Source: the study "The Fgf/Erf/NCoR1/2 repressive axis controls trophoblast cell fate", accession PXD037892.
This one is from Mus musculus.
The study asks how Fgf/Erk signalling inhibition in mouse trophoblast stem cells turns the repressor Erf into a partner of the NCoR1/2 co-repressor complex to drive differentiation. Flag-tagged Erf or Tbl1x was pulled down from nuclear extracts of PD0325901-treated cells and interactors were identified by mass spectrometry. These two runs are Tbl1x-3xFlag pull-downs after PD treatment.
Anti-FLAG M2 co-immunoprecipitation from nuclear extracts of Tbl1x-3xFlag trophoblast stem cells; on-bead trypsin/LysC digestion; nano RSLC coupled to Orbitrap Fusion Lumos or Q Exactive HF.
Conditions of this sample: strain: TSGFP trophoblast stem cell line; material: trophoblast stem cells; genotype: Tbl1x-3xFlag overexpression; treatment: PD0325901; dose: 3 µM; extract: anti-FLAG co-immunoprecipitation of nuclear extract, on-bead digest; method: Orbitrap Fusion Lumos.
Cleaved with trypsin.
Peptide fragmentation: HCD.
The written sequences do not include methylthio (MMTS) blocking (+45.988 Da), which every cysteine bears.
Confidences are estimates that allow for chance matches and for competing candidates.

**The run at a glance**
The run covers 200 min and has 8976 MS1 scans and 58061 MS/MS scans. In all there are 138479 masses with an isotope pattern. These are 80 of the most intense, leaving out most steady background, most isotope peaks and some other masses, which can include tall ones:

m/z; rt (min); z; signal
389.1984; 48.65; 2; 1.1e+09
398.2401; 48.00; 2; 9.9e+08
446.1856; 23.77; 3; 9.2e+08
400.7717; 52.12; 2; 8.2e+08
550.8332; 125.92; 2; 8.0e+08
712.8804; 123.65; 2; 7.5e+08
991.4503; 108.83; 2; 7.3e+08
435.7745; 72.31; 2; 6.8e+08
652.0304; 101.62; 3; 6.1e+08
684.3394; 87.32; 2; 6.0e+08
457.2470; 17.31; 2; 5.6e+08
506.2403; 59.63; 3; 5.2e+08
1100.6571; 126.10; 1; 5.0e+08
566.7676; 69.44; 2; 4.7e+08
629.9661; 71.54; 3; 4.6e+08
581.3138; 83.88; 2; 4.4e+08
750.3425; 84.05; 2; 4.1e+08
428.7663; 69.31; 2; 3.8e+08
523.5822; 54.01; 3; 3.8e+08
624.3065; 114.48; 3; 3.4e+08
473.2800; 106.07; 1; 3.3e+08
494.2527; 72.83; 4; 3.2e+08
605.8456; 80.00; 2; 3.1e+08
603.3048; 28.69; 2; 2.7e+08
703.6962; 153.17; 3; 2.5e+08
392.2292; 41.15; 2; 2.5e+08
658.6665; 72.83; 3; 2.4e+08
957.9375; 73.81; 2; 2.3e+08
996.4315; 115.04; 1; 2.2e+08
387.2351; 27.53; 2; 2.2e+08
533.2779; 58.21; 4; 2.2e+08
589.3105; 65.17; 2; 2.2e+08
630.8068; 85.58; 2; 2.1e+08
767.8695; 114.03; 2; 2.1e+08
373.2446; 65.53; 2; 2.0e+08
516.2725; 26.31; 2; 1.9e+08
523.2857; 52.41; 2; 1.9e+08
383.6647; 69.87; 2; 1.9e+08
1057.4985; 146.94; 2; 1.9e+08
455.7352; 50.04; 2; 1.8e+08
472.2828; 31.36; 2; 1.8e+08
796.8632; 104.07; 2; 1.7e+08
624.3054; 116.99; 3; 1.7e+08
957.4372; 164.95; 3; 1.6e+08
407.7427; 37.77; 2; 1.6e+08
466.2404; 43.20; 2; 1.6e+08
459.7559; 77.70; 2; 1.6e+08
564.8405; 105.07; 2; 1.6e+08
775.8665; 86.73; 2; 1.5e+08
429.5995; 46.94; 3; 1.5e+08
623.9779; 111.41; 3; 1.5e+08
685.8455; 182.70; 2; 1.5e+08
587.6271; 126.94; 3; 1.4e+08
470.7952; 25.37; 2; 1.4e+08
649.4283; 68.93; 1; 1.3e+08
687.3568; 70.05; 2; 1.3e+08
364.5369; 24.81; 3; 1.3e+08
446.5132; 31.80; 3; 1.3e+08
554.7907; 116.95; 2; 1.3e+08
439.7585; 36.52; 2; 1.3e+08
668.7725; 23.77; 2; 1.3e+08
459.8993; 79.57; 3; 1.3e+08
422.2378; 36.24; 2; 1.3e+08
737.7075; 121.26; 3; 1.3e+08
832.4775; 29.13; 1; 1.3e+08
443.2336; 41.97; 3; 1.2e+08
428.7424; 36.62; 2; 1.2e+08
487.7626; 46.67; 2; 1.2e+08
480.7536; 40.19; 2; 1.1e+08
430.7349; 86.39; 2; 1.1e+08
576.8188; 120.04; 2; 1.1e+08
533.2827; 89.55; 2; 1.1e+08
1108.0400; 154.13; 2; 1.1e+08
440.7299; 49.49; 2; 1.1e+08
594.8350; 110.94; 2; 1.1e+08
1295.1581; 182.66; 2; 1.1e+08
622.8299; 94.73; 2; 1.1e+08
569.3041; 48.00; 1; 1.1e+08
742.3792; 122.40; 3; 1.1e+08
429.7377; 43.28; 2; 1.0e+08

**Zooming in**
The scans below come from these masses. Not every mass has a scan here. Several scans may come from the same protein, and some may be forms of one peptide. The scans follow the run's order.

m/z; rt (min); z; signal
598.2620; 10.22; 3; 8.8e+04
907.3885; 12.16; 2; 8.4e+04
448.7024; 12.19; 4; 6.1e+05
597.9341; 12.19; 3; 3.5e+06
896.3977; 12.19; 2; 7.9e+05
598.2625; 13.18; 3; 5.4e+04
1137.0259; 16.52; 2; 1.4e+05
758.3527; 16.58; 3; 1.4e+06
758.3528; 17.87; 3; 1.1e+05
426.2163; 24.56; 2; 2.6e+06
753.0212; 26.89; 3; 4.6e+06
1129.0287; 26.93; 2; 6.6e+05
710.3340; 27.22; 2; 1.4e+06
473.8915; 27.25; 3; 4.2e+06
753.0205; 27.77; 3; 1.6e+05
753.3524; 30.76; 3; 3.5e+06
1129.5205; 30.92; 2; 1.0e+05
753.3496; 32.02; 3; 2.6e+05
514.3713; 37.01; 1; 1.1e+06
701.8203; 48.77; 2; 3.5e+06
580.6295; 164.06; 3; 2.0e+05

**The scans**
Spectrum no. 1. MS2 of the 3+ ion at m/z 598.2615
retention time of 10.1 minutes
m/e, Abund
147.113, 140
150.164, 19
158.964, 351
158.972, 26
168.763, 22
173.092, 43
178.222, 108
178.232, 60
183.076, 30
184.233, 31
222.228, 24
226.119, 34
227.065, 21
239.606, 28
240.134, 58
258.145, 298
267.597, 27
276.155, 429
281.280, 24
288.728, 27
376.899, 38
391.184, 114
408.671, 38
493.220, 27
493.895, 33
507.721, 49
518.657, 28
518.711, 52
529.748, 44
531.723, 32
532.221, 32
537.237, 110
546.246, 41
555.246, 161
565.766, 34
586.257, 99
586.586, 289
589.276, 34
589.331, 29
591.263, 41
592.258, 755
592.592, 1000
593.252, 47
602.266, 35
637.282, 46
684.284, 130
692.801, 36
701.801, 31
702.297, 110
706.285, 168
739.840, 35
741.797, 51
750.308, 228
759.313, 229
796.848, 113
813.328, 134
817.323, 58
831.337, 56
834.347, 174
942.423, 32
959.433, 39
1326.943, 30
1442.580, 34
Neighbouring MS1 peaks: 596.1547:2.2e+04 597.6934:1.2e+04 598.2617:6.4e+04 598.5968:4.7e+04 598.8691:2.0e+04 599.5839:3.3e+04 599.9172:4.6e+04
Possible identities: {"EADKEEEKQDAEN(deam)EK": "99%"}
What each peak is:
m/z 147.113: y1
m/z 276.155: y2
m/z 391.184: y3
m/z 591.263: y5
m/z 706.285: y6
m/z 834.347: y7
m/z 546.246: y9^2
m/z 796.848: y13^2
m/z 702.297: b6
m/z 831.337: b7
m/z 959.433: b8
m/z 637.282: b11^2
m/z 701.801: b12^2
m/z 759.313: b13^2
m/z 258.145: y2-18
m/z 817.323: y7-17
m/z 408.671: y7-18^2
m/z 537.237: y9-18^2
m/z 183.076: b2-18
m/z 555.246: b5-18
m/z 684.284: b6-18
m/z 813.328: b7-18
m/z 593.252: b10-17^2
m/z 692.801: b12-18^2
m/z 750.308: b13-18^2
m/z 173.092: a2
m/z 592.258: prec-18^3
m/z 592.592: prec-17^3

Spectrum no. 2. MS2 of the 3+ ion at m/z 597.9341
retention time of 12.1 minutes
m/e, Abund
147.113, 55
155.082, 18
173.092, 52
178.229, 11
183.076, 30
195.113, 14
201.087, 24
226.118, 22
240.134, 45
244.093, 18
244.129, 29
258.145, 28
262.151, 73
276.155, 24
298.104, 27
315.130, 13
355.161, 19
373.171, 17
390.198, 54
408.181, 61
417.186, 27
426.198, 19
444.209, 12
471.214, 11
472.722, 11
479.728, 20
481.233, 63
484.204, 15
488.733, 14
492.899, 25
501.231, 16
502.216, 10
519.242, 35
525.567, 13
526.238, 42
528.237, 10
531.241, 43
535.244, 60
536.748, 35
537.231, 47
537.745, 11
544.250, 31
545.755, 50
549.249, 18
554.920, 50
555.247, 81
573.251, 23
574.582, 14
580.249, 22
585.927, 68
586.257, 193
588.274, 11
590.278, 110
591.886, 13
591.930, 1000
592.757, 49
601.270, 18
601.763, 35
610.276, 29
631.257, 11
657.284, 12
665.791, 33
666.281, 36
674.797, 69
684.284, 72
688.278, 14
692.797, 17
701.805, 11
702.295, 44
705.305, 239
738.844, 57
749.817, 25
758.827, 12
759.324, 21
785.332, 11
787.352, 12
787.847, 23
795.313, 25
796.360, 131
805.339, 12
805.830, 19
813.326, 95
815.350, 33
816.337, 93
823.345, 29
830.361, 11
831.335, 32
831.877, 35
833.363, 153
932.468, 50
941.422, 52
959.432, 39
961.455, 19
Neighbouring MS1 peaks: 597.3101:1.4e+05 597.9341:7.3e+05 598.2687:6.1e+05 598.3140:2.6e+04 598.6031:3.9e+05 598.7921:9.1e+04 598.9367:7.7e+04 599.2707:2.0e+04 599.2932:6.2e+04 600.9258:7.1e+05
Relative to scan 1, this peptide measures about 0.98 Da lighter. Recurring here: scan 1's b6, b7, b8, b12^2, y1 and y2. Shifted by that mass, divided by the ion's charge: that scan's b13^2 to 758.827, y3 to 390.198, y5 to 590.278, y6 to 705.305, y7 to 833.363.
Possible identities: {"EADKEEEKQDAENEK": "99%"}
What each peak is:
m/z 147.113: y1
m/z 276.155: y2
m/z 390.198: y3
m/z 519.242: y4
m/z 590.278: y5
m/z 705.305: y6
m/z 833.363: y7
m/z 417.186: y7^2
m/z 961.455: y8
m/z 481.233: y8^2
m/z 545.755: y9^2
m/z 610.276: y10^2
m/z 674.797: y11^2
m/z 738.844: y12^2
m/z 492.899: y12^3
m/z 796.360: y13^2
m/z 531.241: y13^3
m/z 831.877: y14^2
m/z 554.920: y14^3
m/z 201.087: b2
m/z 444.209: b4
m/z 573.251: b5
m/z 702.295: b6
m/z 831.335: b7
m/z 959.432: b8
m/z 544.250: b9^2
m/z 601.763: b10^2
m/z 701.805: b12^2
m/z 758.827: b13^2
m/z 823.345: b14^2
m/z 258.145: y2-18
m/z 373.171: y3-17
m/z 501.231: y4-18
m/z 502.216: y4-17
m/z 688.278: y6-17
m/z 815.350: y7-18
m/z 816.337: y7-17
m/z 408.181: y7-18^2
m/z 472.722: y8-17^2
m/z 536.748: y9-18^2
m/z 601.270: y10-18^2
m/z 665.791: y11-18^2
m/z 666.281: y11-17^2
m/z 787.352: y13-18^2
m/z 787.847: y13-17^2
m/z 183.076: b2-18
m/z 298.104: b3-18
m/z 426.198: b4-18
m/z 555.247: b5-18
m/z 684.284: b6-18
m/z 813.326: b7-18
m/z 941.422: b8-18
m/z 471.214: b8-18^2
m/z 535.244: b9-18^2
m/z 592.757: b10-18^2
m/z 692.797: b12-18^2
m/z 749.817: b13-18^2
m/z 173.092: a2
m/z 591.930: prec-18^3
m/z 244.093: int QD
m/z 244.129: int DK
m/z 315.130: int QDA
m/z 759.324: b13^2 M+1

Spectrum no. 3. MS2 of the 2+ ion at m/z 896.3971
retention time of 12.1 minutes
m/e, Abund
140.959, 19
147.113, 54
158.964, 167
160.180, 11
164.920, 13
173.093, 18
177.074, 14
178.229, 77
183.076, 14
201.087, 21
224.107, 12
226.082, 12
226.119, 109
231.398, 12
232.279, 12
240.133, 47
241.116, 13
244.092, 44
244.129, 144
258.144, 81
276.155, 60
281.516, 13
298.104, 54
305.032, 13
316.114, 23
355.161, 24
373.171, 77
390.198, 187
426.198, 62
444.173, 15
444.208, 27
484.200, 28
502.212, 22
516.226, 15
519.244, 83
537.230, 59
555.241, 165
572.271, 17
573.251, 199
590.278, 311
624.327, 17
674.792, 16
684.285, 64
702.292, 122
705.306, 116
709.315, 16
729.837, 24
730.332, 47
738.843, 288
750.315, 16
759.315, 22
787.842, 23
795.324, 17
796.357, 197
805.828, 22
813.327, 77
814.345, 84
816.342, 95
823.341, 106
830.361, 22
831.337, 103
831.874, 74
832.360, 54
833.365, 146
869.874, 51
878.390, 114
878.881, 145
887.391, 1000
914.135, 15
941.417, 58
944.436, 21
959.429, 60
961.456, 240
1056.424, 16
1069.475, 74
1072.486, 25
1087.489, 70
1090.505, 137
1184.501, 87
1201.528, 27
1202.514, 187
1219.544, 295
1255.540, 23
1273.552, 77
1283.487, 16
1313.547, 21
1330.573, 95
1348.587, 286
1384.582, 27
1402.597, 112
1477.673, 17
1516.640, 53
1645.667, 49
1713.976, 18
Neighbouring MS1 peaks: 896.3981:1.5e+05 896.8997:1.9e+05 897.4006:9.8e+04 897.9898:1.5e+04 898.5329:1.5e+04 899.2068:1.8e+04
Same neutral mass as scan 2, at another charge and at about the same time. Recurring here: that scan's y5, y6, y7, y8, y11^2, y12^2, y13^2 and y14^2.
Possible identities: {"EADKEEEKQDAENEK": "99%"}
What each peak is:
m/z 147.113: y1
m/z 276.155: y2
m/z 390.198: y3
m/z 519.244: y4
m/z 590.278: y5
m/z 705.306: y6
m/z 833.365: y7
m/z 961.456: y8
m/z 1090.505: y9
m/z 1219.544: y10
m/z 1348.587: y11
m/z 674.792: y11^2
m/z 738.843: y12^2
m/z 796.357: y13^2
m/z 831.874: y14^2
m/z 201.087: b2
m/z 316.114: b3
m/z 444.208: b4
m/z 573.251: b5
m/z 702.292: b6
m/z 831.337: b7
m/z 959.429: b8
m/z 1087.489: b9
m/z 1202.514: b10
m/z 1273.552: b11
m/z 1402.597: b12
m/z 1516.640: b13
m/z 1645.667: b14
m/z 823.341: b14^2
m/z 258.144: y2-18
m/z 373.171: y3-17
m/z 502.212: y4-17
m/z 572.271: y5-18
m/z 816.342: y7-17
m/z 944.436: y8-17
m/z 1072.486: y9-18
m/z 1201.528: y10-18
m/z 1330.573: y11-18
m/z 729.837: y12-18^2
m/z 730.332: y12-17^2
m/z 787.842: y13-17^2
m/z 183.076: b2-18
m/z 298.104: b3-18
m/z 426.198: b4-18
m/z 555.241: b5-18
m/z 684.285: b6-18
m/z 813.327: b7-18
m/z 941.417: b8-18
m/z 1069.475: b9-18
m/z 1184.501: b10-18
m/z 1255.540: b11-18
m/z 1384.582: b12-18
m/z 750.315: b13-17^2
m/z 814.345: b14-18^2
m/z 173.093: a2
m/z 887.391: prec-18^2
m/z 244.092: int QD
m/z 244.129: int DK
m/z 444.173: int QDAE
m/z 516.226: int KEEE

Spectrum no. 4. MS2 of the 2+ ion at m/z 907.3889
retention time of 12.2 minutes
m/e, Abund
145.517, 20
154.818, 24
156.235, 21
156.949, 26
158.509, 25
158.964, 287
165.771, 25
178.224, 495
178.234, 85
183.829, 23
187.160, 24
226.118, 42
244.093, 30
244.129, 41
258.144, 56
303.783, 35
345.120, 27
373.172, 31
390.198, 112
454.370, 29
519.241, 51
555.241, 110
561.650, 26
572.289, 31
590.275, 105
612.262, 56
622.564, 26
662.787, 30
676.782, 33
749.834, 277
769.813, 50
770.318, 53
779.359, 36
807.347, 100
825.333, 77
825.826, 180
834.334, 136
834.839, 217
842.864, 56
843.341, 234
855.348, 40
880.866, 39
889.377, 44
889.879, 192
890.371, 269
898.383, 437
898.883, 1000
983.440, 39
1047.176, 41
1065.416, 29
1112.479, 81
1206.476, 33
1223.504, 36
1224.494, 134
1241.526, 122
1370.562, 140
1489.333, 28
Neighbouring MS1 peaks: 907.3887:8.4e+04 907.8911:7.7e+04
Relative to scan 2, this peptide measures about 21.98 Da heavier. Recurring here: scan 2's y3, y4 and y5. Shifted by that mass, divided by the ion's charge: that scan's b13^2 to 769.813, b14^2 to 834.334, y7 to 855.348, y8 to 983.440, y12^2 to 749.834.
Possible identities: {"EADKEEEKQDAENEK + a sodium ion in place of a proton (+21.982 Da) (site open)": "90%"}
What each peak is:
m/z 390.198: y3
m/z 519.241: y4
m/z 590.275: y5
m/z 855.348: y7
m/z 983.440: y8
m/z 1112.479: y9
m/z 1241.526: y10
m/z 1370.562: y11
m/z 749.834: y12^2
m/z 807.347: y13^2
m/z 842.864: y14^2
m/z 1224.494: b10
m/z 769.813: b13^2
m/z 834.334: b14^2
m/z 258.144: y2-18
m/z 373.172: y3-17
m/z 1223.504: y10-18
m/z 612.262: y10-18^2
m/z 676.782: y11-18^2
m/z 555.241: b5-18
m/z 1206.476: b10-18
m/z 825.333: b14-18^2
m/z 825.826: b14-17^2
m/z 898.383: prec-18^2
m/z 898.883: prec-17^2
m/z 244.093: int EN
m/z 244.129: int DK
m/z 770.318: b13^2 M+1
m/z 834.839: b14^2 M+1

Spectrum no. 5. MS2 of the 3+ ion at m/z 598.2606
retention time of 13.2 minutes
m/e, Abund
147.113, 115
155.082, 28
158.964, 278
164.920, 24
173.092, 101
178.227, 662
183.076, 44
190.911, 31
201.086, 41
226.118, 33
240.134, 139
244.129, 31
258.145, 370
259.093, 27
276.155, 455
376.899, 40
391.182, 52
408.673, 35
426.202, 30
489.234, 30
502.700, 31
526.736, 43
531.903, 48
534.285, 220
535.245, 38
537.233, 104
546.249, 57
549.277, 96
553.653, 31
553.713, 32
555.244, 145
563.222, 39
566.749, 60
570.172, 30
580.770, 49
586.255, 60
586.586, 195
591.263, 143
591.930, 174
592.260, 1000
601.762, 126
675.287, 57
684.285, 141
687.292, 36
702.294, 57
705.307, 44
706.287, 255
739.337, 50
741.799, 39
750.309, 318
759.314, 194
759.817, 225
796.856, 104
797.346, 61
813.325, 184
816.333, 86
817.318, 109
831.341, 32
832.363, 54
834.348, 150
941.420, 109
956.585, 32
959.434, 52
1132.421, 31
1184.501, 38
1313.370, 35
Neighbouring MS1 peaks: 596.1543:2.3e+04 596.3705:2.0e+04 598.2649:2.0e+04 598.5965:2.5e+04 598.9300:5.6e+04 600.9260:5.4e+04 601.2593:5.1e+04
Same precursor as scan 1, but 3 min later. The peaks in common include that scan's y1, y2, y3, y5, y6, y7, y9^2 and y13^2.
Possible identities: {"EADKEEEKQDAEN(deam)EK": "99%"}
What each peak is:
m/z 147.113: y1
m/z 276.155: y2
m/z 391.182: y3
m/z 591.263: y5
m/z 706.287: y6
m/z 834.348: y7
m/z 546.249: y9^2
m/z 675.287: y11^2
m/z 739.337: y12^2
m/z 796.856: y13^2
m/z 832.363: y14^2
m/z 201.086: b2
m/z 702.294: b6
m/z 831.341: b7
m/z 959.434: b8
m/z 601.762: b10^2
m/z 759.314: b13^2
m/z 258.145: y2-18
m/z 816.333: y7-18
m/z 817.318: y7-17
m/z 408.673: y7-18^2
m/z 537.233: y9-18^2
m/z 183.076: b2-18
m/z 426.202: b4-18
m/z 555.244: b5-18
m/z 684.285: b6-18
m/z 813.325: b7-18
m/z 941.420: b8-18
m/z 535.245: b9-18^2
m/z 1184.501: b10-18
m/z 750.309: b13-18^2
m/z 173.092: a2
m/z 592.260: prec-18^3
m/z 244.129: int DK
m/z 259.093: int EE
m/z 759.817: b13^2 M+1

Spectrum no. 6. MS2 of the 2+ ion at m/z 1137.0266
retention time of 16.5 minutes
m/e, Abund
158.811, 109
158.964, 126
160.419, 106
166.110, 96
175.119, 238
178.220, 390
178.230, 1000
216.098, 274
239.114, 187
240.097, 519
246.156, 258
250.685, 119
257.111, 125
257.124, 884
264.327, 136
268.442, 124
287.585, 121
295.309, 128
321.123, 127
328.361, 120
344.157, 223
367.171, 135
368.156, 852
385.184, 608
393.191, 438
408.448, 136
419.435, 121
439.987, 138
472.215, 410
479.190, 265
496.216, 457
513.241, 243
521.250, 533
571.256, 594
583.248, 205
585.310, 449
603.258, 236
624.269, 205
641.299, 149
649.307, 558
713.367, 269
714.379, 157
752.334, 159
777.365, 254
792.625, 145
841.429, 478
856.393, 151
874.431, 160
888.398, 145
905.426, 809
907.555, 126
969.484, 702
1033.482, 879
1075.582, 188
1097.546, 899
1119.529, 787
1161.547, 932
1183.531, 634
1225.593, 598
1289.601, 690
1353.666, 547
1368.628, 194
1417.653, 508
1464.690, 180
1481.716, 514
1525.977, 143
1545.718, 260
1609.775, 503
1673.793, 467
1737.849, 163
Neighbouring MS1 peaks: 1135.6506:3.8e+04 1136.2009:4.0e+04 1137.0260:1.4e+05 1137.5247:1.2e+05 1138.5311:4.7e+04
Possible identities: {"SQQQQQQQQQQQQQQM(ox)AR": "99%"}
What each peak is:
m/z 175.119: y1
m/z 246.156: y2
m/z 393.191: y3
m/z 521.250: y4
m/z 649.307: y5
m/z 777.365: y6
m/z 905.426: y7
m/z 1033.482: y8
m/z 1161.547: y9
m/z 1289.601: y10
m/z 1417.653: y11
m/z 1545.718: y12
m/z 216.098: b2
m/z 344.157: b3
m/z 472.215: b4
m/z 856.393: b7
m/z 1368.628: b11
m/z 585.310: y5-64
m/z 713.367: y6-64
m/z 841.429: y7-64
m/z 888.398: y7-17
m/z 969.484: y8-64
m/z 1097.546: y9-64
m/z 1353.666: y11-64
m/z 1481.716: y12-64
m/z 1609.775: y13-64
m/z 583.248: b5-17
m/z 385.184: int QQQ
m/z 513.241: int QQQQ

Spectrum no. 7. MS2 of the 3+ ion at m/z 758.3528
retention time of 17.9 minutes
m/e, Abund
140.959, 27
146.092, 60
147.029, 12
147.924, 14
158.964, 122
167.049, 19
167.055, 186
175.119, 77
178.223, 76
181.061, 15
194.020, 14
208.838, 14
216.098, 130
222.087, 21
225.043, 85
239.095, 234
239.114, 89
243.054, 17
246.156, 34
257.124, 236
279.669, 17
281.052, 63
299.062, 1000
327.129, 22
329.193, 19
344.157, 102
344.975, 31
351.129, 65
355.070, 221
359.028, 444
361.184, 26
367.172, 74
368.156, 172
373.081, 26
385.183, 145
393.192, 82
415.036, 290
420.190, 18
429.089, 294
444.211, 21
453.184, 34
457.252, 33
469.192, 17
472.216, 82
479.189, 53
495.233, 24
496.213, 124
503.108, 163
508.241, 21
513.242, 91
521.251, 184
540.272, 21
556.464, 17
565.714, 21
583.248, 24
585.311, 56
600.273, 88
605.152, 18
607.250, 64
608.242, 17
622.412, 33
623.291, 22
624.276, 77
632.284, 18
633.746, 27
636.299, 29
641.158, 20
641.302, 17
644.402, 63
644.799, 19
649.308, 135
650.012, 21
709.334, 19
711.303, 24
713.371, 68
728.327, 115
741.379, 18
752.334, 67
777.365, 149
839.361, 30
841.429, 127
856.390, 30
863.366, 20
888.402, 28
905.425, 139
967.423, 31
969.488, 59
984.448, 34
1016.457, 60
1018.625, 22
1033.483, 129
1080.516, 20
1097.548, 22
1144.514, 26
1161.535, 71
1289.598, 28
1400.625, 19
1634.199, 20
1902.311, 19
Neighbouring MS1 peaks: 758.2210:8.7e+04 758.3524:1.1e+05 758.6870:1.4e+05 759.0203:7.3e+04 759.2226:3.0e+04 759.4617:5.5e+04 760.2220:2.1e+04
The same neutral mass as scan 6, in a different charge state. The peaks in common include scan 6's y3, y4, y5, y6, y7, y8, y9 and y10.
Possible identities: {"SQQQQQQQQQQQQQQM(ox)AR": "99%"}
What each peak is:
m/z 175.119: y1
m/z 246.156: y2
m/z 393.192: y3
m/z 521.251: y4
m/z 649.308: y5
m/z 777.365: y6
m/z 905.425: y7
m/z 1033.483: y8
m/z 1161.535: y9
m/z 1289.598: y10
m/z 709.334: y11^2
m/z 216.098: b2
m/z 344.157: b3
m/z 472.216: b4
m/z 600.273: b5
m/z 728.327: b6
m/z 856.390: b7
m/z 984.448: b8
m/z 329.193: y3-64
m/z 457.252: y4-64
m/z 585.311: y5-64
m/z 632.284: y5-17
m/z 713.371: y6-64
m/z 841.429: y7-64
m/z 888.402: y7-17
m/z 969.488: y8-64
m/z 1016.457: y8-17
m/z 1097.548: y9-64
m/z 1144.514: y9-17
m/z 1400.625: y11-17
m/z 327.129: b3-17
m/z 583.248: b5-17
m/z 711.303: b6-17
m/z 839.361: b7-17
m/z 967.423: b8-17
m/z 385.183: int QQQ
m/z 513.242: int QQQQ

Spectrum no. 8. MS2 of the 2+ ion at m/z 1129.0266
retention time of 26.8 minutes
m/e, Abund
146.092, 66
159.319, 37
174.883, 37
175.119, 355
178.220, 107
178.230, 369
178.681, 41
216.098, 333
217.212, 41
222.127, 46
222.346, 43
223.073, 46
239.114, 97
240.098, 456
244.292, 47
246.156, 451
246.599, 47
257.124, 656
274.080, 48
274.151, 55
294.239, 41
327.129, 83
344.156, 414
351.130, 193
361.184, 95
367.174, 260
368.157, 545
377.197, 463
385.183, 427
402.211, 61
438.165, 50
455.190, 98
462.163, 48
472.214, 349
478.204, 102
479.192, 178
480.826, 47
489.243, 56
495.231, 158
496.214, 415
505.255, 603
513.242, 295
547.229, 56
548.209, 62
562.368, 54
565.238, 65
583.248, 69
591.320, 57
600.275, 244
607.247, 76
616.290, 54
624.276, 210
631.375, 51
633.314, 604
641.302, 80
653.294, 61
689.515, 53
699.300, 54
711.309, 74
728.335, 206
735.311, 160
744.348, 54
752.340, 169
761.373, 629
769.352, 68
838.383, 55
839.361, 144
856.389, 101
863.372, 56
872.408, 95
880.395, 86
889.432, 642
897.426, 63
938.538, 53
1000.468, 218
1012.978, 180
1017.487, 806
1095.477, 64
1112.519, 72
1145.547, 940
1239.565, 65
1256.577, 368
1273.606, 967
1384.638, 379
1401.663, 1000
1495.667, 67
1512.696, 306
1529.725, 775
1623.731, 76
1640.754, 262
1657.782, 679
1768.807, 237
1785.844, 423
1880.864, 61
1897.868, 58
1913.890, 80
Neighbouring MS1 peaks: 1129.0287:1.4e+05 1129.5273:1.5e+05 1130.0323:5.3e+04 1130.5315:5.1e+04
Against scan 7, the neutral mass is about 16.00 Da lighter. The peaks in common include that scan's b2, b3, b4, b5, b6, b7, y1 and y2. Shifted by that mass: that scan's y3 to 377.197, y4 to 505.255, y5 to 633.314, y6 to 761.373, y7 to 889.432.
Possible identities: {"SQQQQQQQQQQQQQQMAR": "99%"}
What each peak is:
m/z 175.119: y1
m/z 246.156: y2
m/z 377.197: y3
m/z 505.255: y4
m/z 633.314: y5
m/z 761.373: y6
m/z 889.432: y7
m/z 1017.487: y8
m/z 1145.547: y9
m/z 1273.606: y10
m/z 1401.663: y11
m/z 1529.725: y12
m/z 1657.782: y13
m/z 1785.844: y14
m/z 1913.890: y15
m/z 216.098: b2
m/z 344.156: b3
m/z 472.214: b4
m/z 600.275: b5
m/z 728.335: b6
m/z 856.389: b7
m/z 1880.864: b15
m/z 616.290: y5-17
m/z 744.348: y6-17
m/z 872.408: y7-17
m/z 1000.468: y8-17
m/z 1256.577: y10-17
m/z 1384.638: y11-17
m/z 1512.696: y12-17
m/z 1640.754: y13-17
m/z 1768.807: y14-17
m/z 1012.978: y16-17^2
m/z 327.129: b3-17
m/z 455.190: b4-17
m/z 583.248: b5-17
m/z 711.309: b6-17
m/z 838.383: b7-18
m/z 839.361: b7-17
m/z 1095.477: b9-17
m/z 257.124: int QQ
m/z 385.183: int QQQ
m/z 513.242: int QQQQ

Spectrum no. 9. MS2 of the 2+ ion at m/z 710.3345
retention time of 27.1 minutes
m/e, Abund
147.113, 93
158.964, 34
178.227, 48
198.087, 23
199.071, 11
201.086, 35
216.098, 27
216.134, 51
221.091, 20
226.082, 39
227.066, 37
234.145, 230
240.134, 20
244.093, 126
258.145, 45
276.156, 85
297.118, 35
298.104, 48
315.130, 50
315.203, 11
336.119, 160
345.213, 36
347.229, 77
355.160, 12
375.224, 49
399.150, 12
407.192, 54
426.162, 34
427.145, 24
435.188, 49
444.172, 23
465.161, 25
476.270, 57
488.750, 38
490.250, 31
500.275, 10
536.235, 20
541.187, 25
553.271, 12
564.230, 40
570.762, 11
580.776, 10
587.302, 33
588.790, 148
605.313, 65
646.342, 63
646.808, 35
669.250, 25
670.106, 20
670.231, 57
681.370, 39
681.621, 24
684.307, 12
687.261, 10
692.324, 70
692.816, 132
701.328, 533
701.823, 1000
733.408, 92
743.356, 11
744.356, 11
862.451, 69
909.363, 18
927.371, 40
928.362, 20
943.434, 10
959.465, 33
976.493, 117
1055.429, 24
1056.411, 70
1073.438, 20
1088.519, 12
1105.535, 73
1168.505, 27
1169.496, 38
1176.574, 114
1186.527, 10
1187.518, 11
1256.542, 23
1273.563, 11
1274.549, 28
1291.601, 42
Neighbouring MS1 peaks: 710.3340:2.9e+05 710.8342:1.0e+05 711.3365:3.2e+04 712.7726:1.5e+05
Possible identities: {"QDAENEKEELSK": "99%"}
What each peak is:
m/z 147.113: y1
m/z 234.145: y2
m/z 347.229: y3
m/z 476.270: y4
m/z 605.313: y5
m/z 733.408: y6
m/z 862.451: y7
m/z 976.493: y8
m/z 488.750: y8^2
m/z 1105.535: y9
m/z 553.271: y9^2
m/z 1176.574: y10
m/z 588.790: y10^2
m/z 1291.601: y11
m/z 244.093: b2
m/z 315.130: b3
m/z 444.172: b4
m/z 687.261: b6
m/z 1073.438: b9
m/z 1186.527: b10
m/z 1273.563: b11
m/z 216.134: y2-18
m/z 587.302: y5-18
m/z 959.465: y8-17
m/z 1088.519: y9-17
m/z 226.082: b2-18
m/z 227.066: b2-17
m/z 297.118: b3-18
m/z 298.104: b3-17
m/z 426.162: b4-18
m/z 427.145: b4-17
m/z 541.187: b5-17
m/z 669.250: b6-18
m/z 670.231: b6-17
m/z 927.371: b8-17
m/z 1055.429: b9-18
m/z 1056.411: b9-17
m/z 1168.505: b10-18
m/z 1169.496: b10-17
m/z 216.098: a2
m/z 701.328: prec-18^2
m/z 701.823: prec-17^2
m/z 201.086: int AE
m/z 240.134: int EK-18
m/z 258.145: int EK

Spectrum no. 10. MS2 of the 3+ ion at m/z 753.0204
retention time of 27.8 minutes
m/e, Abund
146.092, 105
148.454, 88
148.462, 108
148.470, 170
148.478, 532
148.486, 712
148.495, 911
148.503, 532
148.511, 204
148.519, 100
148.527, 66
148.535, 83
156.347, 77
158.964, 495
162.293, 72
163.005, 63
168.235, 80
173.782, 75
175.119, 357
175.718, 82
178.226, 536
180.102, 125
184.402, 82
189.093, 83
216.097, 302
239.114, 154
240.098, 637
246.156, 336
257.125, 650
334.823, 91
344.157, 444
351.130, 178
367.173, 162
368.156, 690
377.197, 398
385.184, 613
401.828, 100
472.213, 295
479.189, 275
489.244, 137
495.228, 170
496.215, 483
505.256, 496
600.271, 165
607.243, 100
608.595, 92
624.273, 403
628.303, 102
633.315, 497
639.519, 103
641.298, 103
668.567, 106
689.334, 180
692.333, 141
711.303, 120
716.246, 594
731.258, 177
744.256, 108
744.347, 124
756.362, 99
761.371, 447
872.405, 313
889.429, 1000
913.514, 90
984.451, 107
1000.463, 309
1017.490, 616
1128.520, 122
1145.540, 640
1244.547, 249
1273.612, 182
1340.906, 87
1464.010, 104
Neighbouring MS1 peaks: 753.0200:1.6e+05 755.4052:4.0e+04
Same neutral mass as scan 8, at another charge. The peaks in common include scan 8's y3, y4, y5, y6, y7, y8, y9 and y10.
Possible identities: {"SQQQQQQQQQQQQQQMAR": "99%"}
What each peak is:
m/z 175.119: y1
m/z 246.156: y2
m/z 377.197: y3
m/z 505.256: y4
m/z 633.315: y5
m/z 761.371: y6
m/z 889.429: y7
m/z 1017.490: y8
m/z 1145.540: y9
m/z 1273.612: y10
m/z 216.097: b2
m/z 344.157: b3
m/z 472.213: b4
m/z 600.271: b5
m/z 984.451: b8
m/z 744.347: y6-17
m/z 872.405: y7-17
m/z 1000.463: y8-17
m/z 1128.520: y9-17
m/z 711.303: b6-17
m/z 385.184: int QQQ

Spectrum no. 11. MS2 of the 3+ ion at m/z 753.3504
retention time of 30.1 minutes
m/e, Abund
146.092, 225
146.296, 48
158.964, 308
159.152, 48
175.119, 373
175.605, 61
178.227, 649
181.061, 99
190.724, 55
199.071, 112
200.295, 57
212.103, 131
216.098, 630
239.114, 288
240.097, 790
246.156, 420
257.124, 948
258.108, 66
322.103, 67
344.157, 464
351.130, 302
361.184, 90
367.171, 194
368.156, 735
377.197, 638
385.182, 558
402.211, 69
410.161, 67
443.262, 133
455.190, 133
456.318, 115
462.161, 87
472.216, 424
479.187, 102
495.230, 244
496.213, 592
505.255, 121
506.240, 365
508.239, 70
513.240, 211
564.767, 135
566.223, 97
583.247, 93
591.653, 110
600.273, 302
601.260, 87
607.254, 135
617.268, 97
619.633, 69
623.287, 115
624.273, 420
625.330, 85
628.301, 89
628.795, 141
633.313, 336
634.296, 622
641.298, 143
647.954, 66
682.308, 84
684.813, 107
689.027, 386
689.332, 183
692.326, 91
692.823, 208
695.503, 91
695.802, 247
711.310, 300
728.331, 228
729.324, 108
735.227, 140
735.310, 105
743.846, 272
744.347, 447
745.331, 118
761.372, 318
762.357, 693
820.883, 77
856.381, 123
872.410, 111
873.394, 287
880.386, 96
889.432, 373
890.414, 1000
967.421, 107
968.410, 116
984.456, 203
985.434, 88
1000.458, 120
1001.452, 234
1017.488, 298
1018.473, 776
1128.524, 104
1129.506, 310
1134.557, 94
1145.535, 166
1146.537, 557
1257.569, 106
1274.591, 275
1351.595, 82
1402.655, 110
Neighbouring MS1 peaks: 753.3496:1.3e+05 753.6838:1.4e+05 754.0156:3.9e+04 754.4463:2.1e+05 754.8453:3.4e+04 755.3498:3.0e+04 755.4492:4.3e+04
Relative to scan 10, this peptide measures about 0.99 Da heavier. Recurring here: that scan's b2, b3, b4, b5, b8, y1, y2 and y3. Shifted by that mass: scan 10's y4 to 506.240, y5 to 634.296, y6 to 762.357, y7 to 890.414, y8 to 1018.473.
Possible identities: {"SQQQQQQQQQQQQQQ(deam)MAR": "60%", "SQQQQQQQQQQQQQ(deam)QMAR": "35%", "SQQQQQQQQQQQQ(deam)QQMAR": "5%"}
Too few site-determining ions to place the modification firmly.
What each peak is for the first candidate:
m/z 175.119: y1
m/z 246.156: y2
m/z 377.197: y3
m/z 506.240: y4
m/z 634.296: y5
m/z 762.357: y6
m/z 890.414: y7
m/z 1018.473: y8
m/z 1146.537: y9
m/z 1274.591: y10
m/z 1402.655: y11
m/z 216.098: b2
m/z 344.157: b3
m/z 472.216: b4
m/z 600.273: b5
m/z 728.331: b6
m/z 984.456: b8
m/z 617.268: y5-17
m/z 745.331: y6-17
m/z 873.394: y7-17
m/z 1001.452: y8-17
m/z 1129.506: y9-17
m/z 1257.569: y10-17
m/z 199.071: b2-17
m/z 455.190: b4-17
m/z 583.247: b5-17
m/z 711.310: b6-17
m/z 967.421: b8-17
m/z 1351.595: b11-17
m/z 257.124: int QQ
m/z 258.108: int QQ(deam)
m/z 385.182: int QQQ
m/z 513.240: int QQQQ

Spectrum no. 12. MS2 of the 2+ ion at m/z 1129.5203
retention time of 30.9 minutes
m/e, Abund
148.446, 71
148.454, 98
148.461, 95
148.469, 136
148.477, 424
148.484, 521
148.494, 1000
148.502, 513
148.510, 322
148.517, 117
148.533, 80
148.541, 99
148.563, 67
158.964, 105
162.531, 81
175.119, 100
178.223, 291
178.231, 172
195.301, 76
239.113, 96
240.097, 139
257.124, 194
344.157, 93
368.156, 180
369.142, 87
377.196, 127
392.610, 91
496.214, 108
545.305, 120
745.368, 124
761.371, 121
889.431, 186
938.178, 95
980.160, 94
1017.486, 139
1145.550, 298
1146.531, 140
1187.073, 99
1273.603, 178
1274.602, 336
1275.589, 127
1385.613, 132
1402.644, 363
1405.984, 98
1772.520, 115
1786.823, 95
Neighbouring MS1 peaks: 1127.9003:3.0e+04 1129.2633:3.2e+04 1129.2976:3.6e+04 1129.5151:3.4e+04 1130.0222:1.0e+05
Possible identities: {"SQQQQQQQQQ(deam)QQQQQMAR": "35%", "SQQQQQQQ(deam)QQQQQQQMAR": "35%", "SQQQQQQQQ(deam)QQQQQQMAR": "25%"}
Too few site-determining ions to place the modification firmly.
What each peak is for the first candidate:
m/z 175.119: y1
m/z 377.196: y3
m/z 761.371: y6
m/z 889.431: y7
m/z 1017.486: y8
m/z 1146.531: y9
m/z 1402.644: y11
m/z 1786.823: y14
m/z 344.157: b3
m/z 1385.613: y11-17

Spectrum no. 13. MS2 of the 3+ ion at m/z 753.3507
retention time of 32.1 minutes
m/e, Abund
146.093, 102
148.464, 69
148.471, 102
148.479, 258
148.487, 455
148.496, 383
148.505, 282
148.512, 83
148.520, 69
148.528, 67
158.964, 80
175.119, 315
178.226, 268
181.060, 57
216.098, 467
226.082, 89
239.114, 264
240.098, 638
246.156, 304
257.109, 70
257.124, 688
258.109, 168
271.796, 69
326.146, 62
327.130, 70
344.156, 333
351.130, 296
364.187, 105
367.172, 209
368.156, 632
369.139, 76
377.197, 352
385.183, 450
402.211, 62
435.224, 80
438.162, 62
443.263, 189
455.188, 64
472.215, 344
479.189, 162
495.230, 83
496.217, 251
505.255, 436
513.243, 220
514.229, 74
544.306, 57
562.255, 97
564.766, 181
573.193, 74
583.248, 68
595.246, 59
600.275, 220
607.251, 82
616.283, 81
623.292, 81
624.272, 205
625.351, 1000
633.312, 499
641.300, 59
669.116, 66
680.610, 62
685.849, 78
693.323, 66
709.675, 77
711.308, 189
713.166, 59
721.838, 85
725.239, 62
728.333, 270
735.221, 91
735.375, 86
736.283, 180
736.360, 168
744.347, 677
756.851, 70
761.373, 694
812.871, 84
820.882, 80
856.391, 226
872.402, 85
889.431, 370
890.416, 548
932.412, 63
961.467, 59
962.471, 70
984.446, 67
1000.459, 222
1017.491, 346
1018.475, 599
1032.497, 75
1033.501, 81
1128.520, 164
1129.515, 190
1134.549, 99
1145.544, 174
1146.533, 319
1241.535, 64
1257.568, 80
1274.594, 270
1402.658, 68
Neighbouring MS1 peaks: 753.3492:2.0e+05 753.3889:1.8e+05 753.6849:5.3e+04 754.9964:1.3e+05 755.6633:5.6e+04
Possible identities: {"SQQQQQQQQQQ(deam)QQQQMAR": "40%", "SQQQQQQQQQ(deam)QQQQQMAR": "25%", "SQQQQQQQQQQQ(deam)QQQMAR": "20%", "SQQQQQQQQ(deam)QQQQQQMAR": "10%"}
Too few site-determining ions to place the modification firmly.
What each peak is for the first candidate:
m/z 175.119: y1
m/z 246.156: y2
m/z 377.197: y3
m/z 505.255: y4
m/z 633.312: y5
m/z 761.373: y6
m/z 889.431: y7
m/z 1018.475: y8
m/z 1146.533: y9
m/z 1274.594: y10
m/z 1402.658: y11
m/z 216.098: b2
m/z 344.156: b3
m/z 472.215: b4
m/z 600.275: b5
m/z 728.333: b6
m/z 856.391: b7
m/z 984.446: b8
m/z 616.283: y5-17
m/z 744.347: y6-17
m/z 872.402: y7-17
m/z 1129.515: y9-17
m/z 1257.568: y10-17
m/z 326.146: b3-18
m/z 327.130: b3-17
m/z 455.188: b4-17
m/z 583.248: b5-17
m/z 711.308: b6-17
m/z 385.183: int QQQ
m/z 513.243: int QQQQ
m/z 514.229: int QQQQ(deam)

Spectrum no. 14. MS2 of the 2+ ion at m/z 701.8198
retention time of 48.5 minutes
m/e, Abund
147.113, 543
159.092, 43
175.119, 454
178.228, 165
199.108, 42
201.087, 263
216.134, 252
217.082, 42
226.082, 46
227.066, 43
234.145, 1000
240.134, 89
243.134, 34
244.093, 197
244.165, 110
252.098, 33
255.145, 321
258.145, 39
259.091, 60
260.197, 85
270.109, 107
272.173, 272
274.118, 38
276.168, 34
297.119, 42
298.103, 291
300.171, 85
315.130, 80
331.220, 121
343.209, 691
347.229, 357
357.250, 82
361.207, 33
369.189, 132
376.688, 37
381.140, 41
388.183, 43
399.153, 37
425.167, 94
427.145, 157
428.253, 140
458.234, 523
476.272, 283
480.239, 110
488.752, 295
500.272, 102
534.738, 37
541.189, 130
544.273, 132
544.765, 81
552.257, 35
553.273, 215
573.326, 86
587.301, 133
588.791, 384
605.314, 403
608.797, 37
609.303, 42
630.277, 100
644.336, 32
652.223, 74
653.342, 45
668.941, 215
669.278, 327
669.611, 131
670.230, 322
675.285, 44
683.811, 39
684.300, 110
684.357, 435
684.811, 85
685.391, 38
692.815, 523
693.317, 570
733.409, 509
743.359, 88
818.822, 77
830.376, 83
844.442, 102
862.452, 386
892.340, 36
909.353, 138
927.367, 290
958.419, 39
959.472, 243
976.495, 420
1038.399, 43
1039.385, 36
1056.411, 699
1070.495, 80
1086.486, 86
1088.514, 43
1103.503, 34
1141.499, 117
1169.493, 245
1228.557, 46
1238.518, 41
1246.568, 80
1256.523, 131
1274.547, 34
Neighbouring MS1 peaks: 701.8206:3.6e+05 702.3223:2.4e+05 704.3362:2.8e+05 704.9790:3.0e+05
Compared with scan 9, this peptide measures about 17.03 Da lighter. The peaks in common include that scan's y4, y5, y6, y7, y8, y8^2, y9^2 and y10^2. Shifted by that mass: that scan's b2 to 227.066, b3 to 298.103, b4 to 427.145, b6 to 670.230, b9 to 1056.411.
Possible identities: {"(pyro)-QDAENEKEELSK": "99%"}
What each peak is:
m/z 147.113: y1
m/z 234.145: y2
m/z 347.229: y3
m/z 476.272: y4
m/z 605.314: y5
m/z 733.409: y6
m/z 862.452: y7
m/z 976.495: y8
m/z 488.752: y8^2
m/z 553.273: y9^2
m/z 588.791: y10^2
m/z 227.066: b2
m/z 298.103: b3
m/z 427.145: b4
m/z 541.189: b5
m/z 670.230: b6
m/z 927.367: b8
m/z 1056.411: b9
m/z 1169.493: b10
m/z 1256.523: b11
m/z 216.134: y2-18
m/z 587.301: y5-18
m/z 844.442: y7-18
m/z 959.472: y8-17
m/z 480.239: y8-17^2
m/z 1088.514: y9-17
m/z 652.223: b6-18
m/z 909.353: b8-18
m/z 1038.399: b9-18
m/z 1039.385: b9-17
m/z 1238.518: b11-18
m/z 270.109: a3
m/z 399.153: a4
m/z 1141.499: a10
m/z 692.815: prec-18^2
m/z 201.087: int AE
m/z 226.082: int EN-18
m/z 240.134: int EK-18
m/z 243.134: int EL
m/z 244.093: int EN
m/z 258.145: int EK
m/z 259.091: int EE
m/z 297.119: int AEN-18
m/z 315.130: int AEN
m/z 500.272: int KEEL
m/z 693.317: prec-18^2 M+1

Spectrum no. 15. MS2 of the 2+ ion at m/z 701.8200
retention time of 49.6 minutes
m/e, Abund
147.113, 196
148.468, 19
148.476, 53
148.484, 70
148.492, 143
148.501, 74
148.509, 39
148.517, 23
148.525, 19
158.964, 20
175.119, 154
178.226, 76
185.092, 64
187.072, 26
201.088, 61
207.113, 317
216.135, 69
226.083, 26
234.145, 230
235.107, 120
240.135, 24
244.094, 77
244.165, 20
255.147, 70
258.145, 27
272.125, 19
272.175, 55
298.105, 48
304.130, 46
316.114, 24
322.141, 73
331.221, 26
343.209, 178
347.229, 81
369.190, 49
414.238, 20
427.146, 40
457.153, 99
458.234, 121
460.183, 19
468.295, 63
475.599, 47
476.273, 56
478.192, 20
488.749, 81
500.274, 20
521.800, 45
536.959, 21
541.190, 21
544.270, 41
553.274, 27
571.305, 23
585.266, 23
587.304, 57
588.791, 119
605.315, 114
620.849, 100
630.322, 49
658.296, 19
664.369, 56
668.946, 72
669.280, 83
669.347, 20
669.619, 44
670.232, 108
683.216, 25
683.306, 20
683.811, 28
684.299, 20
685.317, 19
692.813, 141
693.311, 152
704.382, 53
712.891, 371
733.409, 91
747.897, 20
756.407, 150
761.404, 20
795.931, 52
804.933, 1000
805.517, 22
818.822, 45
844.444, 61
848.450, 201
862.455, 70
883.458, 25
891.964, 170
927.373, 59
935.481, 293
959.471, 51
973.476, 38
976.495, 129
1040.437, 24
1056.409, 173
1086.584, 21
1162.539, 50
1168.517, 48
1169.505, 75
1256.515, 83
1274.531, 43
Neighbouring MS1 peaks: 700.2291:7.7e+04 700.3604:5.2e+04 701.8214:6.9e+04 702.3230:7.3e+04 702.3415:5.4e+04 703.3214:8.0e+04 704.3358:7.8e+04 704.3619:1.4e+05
The same precursor as scan 14. The peaks in common include scan 14's y4, y5, y6, y7, y8, y8^2, y9^2 and y10^2.
Possible identities: {"(pyro)-QDAENEKEELSK": "99%"}
What each peak is:
m/z 147.113: y1
m/z 234.145: y2
m/z 347.229: y3
m/z 476.273: y4
m/z 605.315: y5
m/z 733.409: y6
m/z 862.455: y7
m/z 976.495: y8
m/z 488.749: y8^2
m/z 553.274: y9^2
m/z 588.791: y10^2
m/z 298.105: b3
m/z 427.146: b4
m/z 541.190: b5
m/z 670.232: b6
m/z 927.373: b8
m/z 1056.409: b9
m/z 1169.505: b10
m/z 1256.515: b11
m/z 216.135: y2-18
m/z 587.304: y5-18
m/z 844.444: y7-18
m/z 959.471: y8-17
m/z 544.270: y9-18^2
m/z 692.813: prec-18^2
m/z 693.311: prec-17^2
m/z 316.114: int DAE
m/z 500.274: int KEEL

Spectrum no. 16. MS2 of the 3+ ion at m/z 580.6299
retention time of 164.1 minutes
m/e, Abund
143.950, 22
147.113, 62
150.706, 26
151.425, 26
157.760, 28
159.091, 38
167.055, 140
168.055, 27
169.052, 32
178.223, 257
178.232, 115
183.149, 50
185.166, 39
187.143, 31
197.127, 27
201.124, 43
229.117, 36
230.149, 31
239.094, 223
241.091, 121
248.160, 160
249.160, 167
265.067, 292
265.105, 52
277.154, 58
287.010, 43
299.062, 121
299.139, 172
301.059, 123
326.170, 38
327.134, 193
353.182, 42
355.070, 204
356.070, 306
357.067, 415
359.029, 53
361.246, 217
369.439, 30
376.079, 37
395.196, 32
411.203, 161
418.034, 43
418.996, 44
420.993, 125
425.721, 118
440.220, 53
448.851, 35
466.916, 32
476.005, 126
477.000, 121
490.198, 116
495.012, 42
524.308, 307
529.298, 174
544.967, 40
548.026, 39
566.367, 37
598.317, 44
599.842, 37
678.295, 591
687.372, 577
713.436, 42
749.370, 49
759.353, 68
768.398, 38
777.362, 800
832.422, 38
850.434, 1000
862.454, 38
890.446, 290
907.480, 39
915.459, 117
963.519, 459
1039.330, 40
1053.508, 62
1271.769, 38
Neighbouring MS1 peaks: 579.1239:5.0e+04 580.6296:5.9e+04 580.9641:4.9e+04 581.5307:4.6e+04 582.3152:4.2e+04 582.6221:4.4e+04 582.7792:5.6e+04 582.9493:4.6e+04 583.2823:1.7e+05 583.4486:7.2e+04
Possible identities: {"KTVAECVLYYYLTK": "99%"}
What each peak is:
m/z 147.113: y1
m/z 248.160: y2
m/z 361.246: y3
m/z 524.308: y4
m/z 687.372: y5
m/z 850.434: y6
m/z 425.721: y6^2
m/z 963.519: y7
m/z 230.149: b2
m/z 529.298: b5
m/z 678.295: b6
m/z 777.362: b7
m/z 890.446: b8
m/z 1053.508: b9
m/z 832.422: y6-18
m/z 759.353: b7-18
m/z 749.370: a7
m/z 862.454: a8
m/z 201.124: int TV
m/z 249.160: int LY-28
m/z 277.154: int LY
m/z 299.139: int YY-28
m/z 327.134: int YY
m/z 440.220: int LYY
m/z 490.198: int YYY

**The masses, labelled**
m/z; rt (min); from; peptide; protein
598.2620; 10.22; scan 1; EADKEEEKQDAEN(deam)EK; Ncor2
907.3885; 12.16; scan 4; EADKEEEKQDAENEK, carrying a sodium ion in place of a proton (+21.982 Da) at an undetermined site; Ncor2
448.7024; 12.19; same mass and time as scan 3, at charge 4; EADKEEEKQDAENEK; Ncor2
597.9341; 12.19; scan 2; EADKEEEKQDAENEK; Ncor2
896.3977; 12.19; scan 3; EADKEEEKQDAENEK; Ncor2
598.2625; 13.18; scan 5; EADKEEEKQDAEN(deam)EK; Ncor2
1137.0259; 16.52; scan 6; SQQQQQQQQQQQQQQM(ox)AR; Ncor2
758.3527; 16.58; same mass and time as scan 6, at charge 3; SQQQQQQQQQQQQQQM(ox)AR; Ncor2
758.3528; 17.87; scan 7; SQQQQQQQQQQQQQQM(ox)AR; Ncor2
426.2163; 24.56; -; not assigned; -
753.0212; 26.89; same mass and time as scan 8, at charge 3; SQQQQQQQQQQQQQQMAR; Ncor2
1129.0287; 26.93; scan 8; SQQQQQQQQQQQQQQMAR; Ncor2
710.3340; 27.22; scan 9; QDAENEKEELSK; Ncor2
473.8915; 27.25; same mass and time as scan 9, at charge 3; QDAENEKEELSK; Ncor2
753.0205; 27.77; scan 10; SQQQQQQQQQQQQQQMAR; Ncor2
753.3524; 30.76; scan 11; SQQQQQQQQQQQQQQ(deam)MAR (site uncertain); Ncor2
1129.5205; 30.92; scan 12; SQQQQQQQQQ(deam)QQQQQMAR (site uncertain); Ncor2
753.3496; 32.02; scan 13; SQQQQQQQQQQ(deam)QQQQMAR (site uncertain); Ncor2
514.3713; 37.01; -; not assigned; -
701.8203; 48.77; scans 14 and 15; (pyro)-QDAENEKEELSK; Ncor2
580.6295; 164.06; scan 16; KTVAECVLYYYLTK; Ncor2

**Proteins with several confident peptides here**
- Scans 1, 2, 3, 4, 5, 6, 7, 8, 9, 10, 11, 12, 13, 14, 15 and 16: 4 peptides of Nuclear receptor corepressor 2 (Ncor2, Q9WU42). These scans cover residues 461-474, 493-510 and 524-543 of its 2472 residues.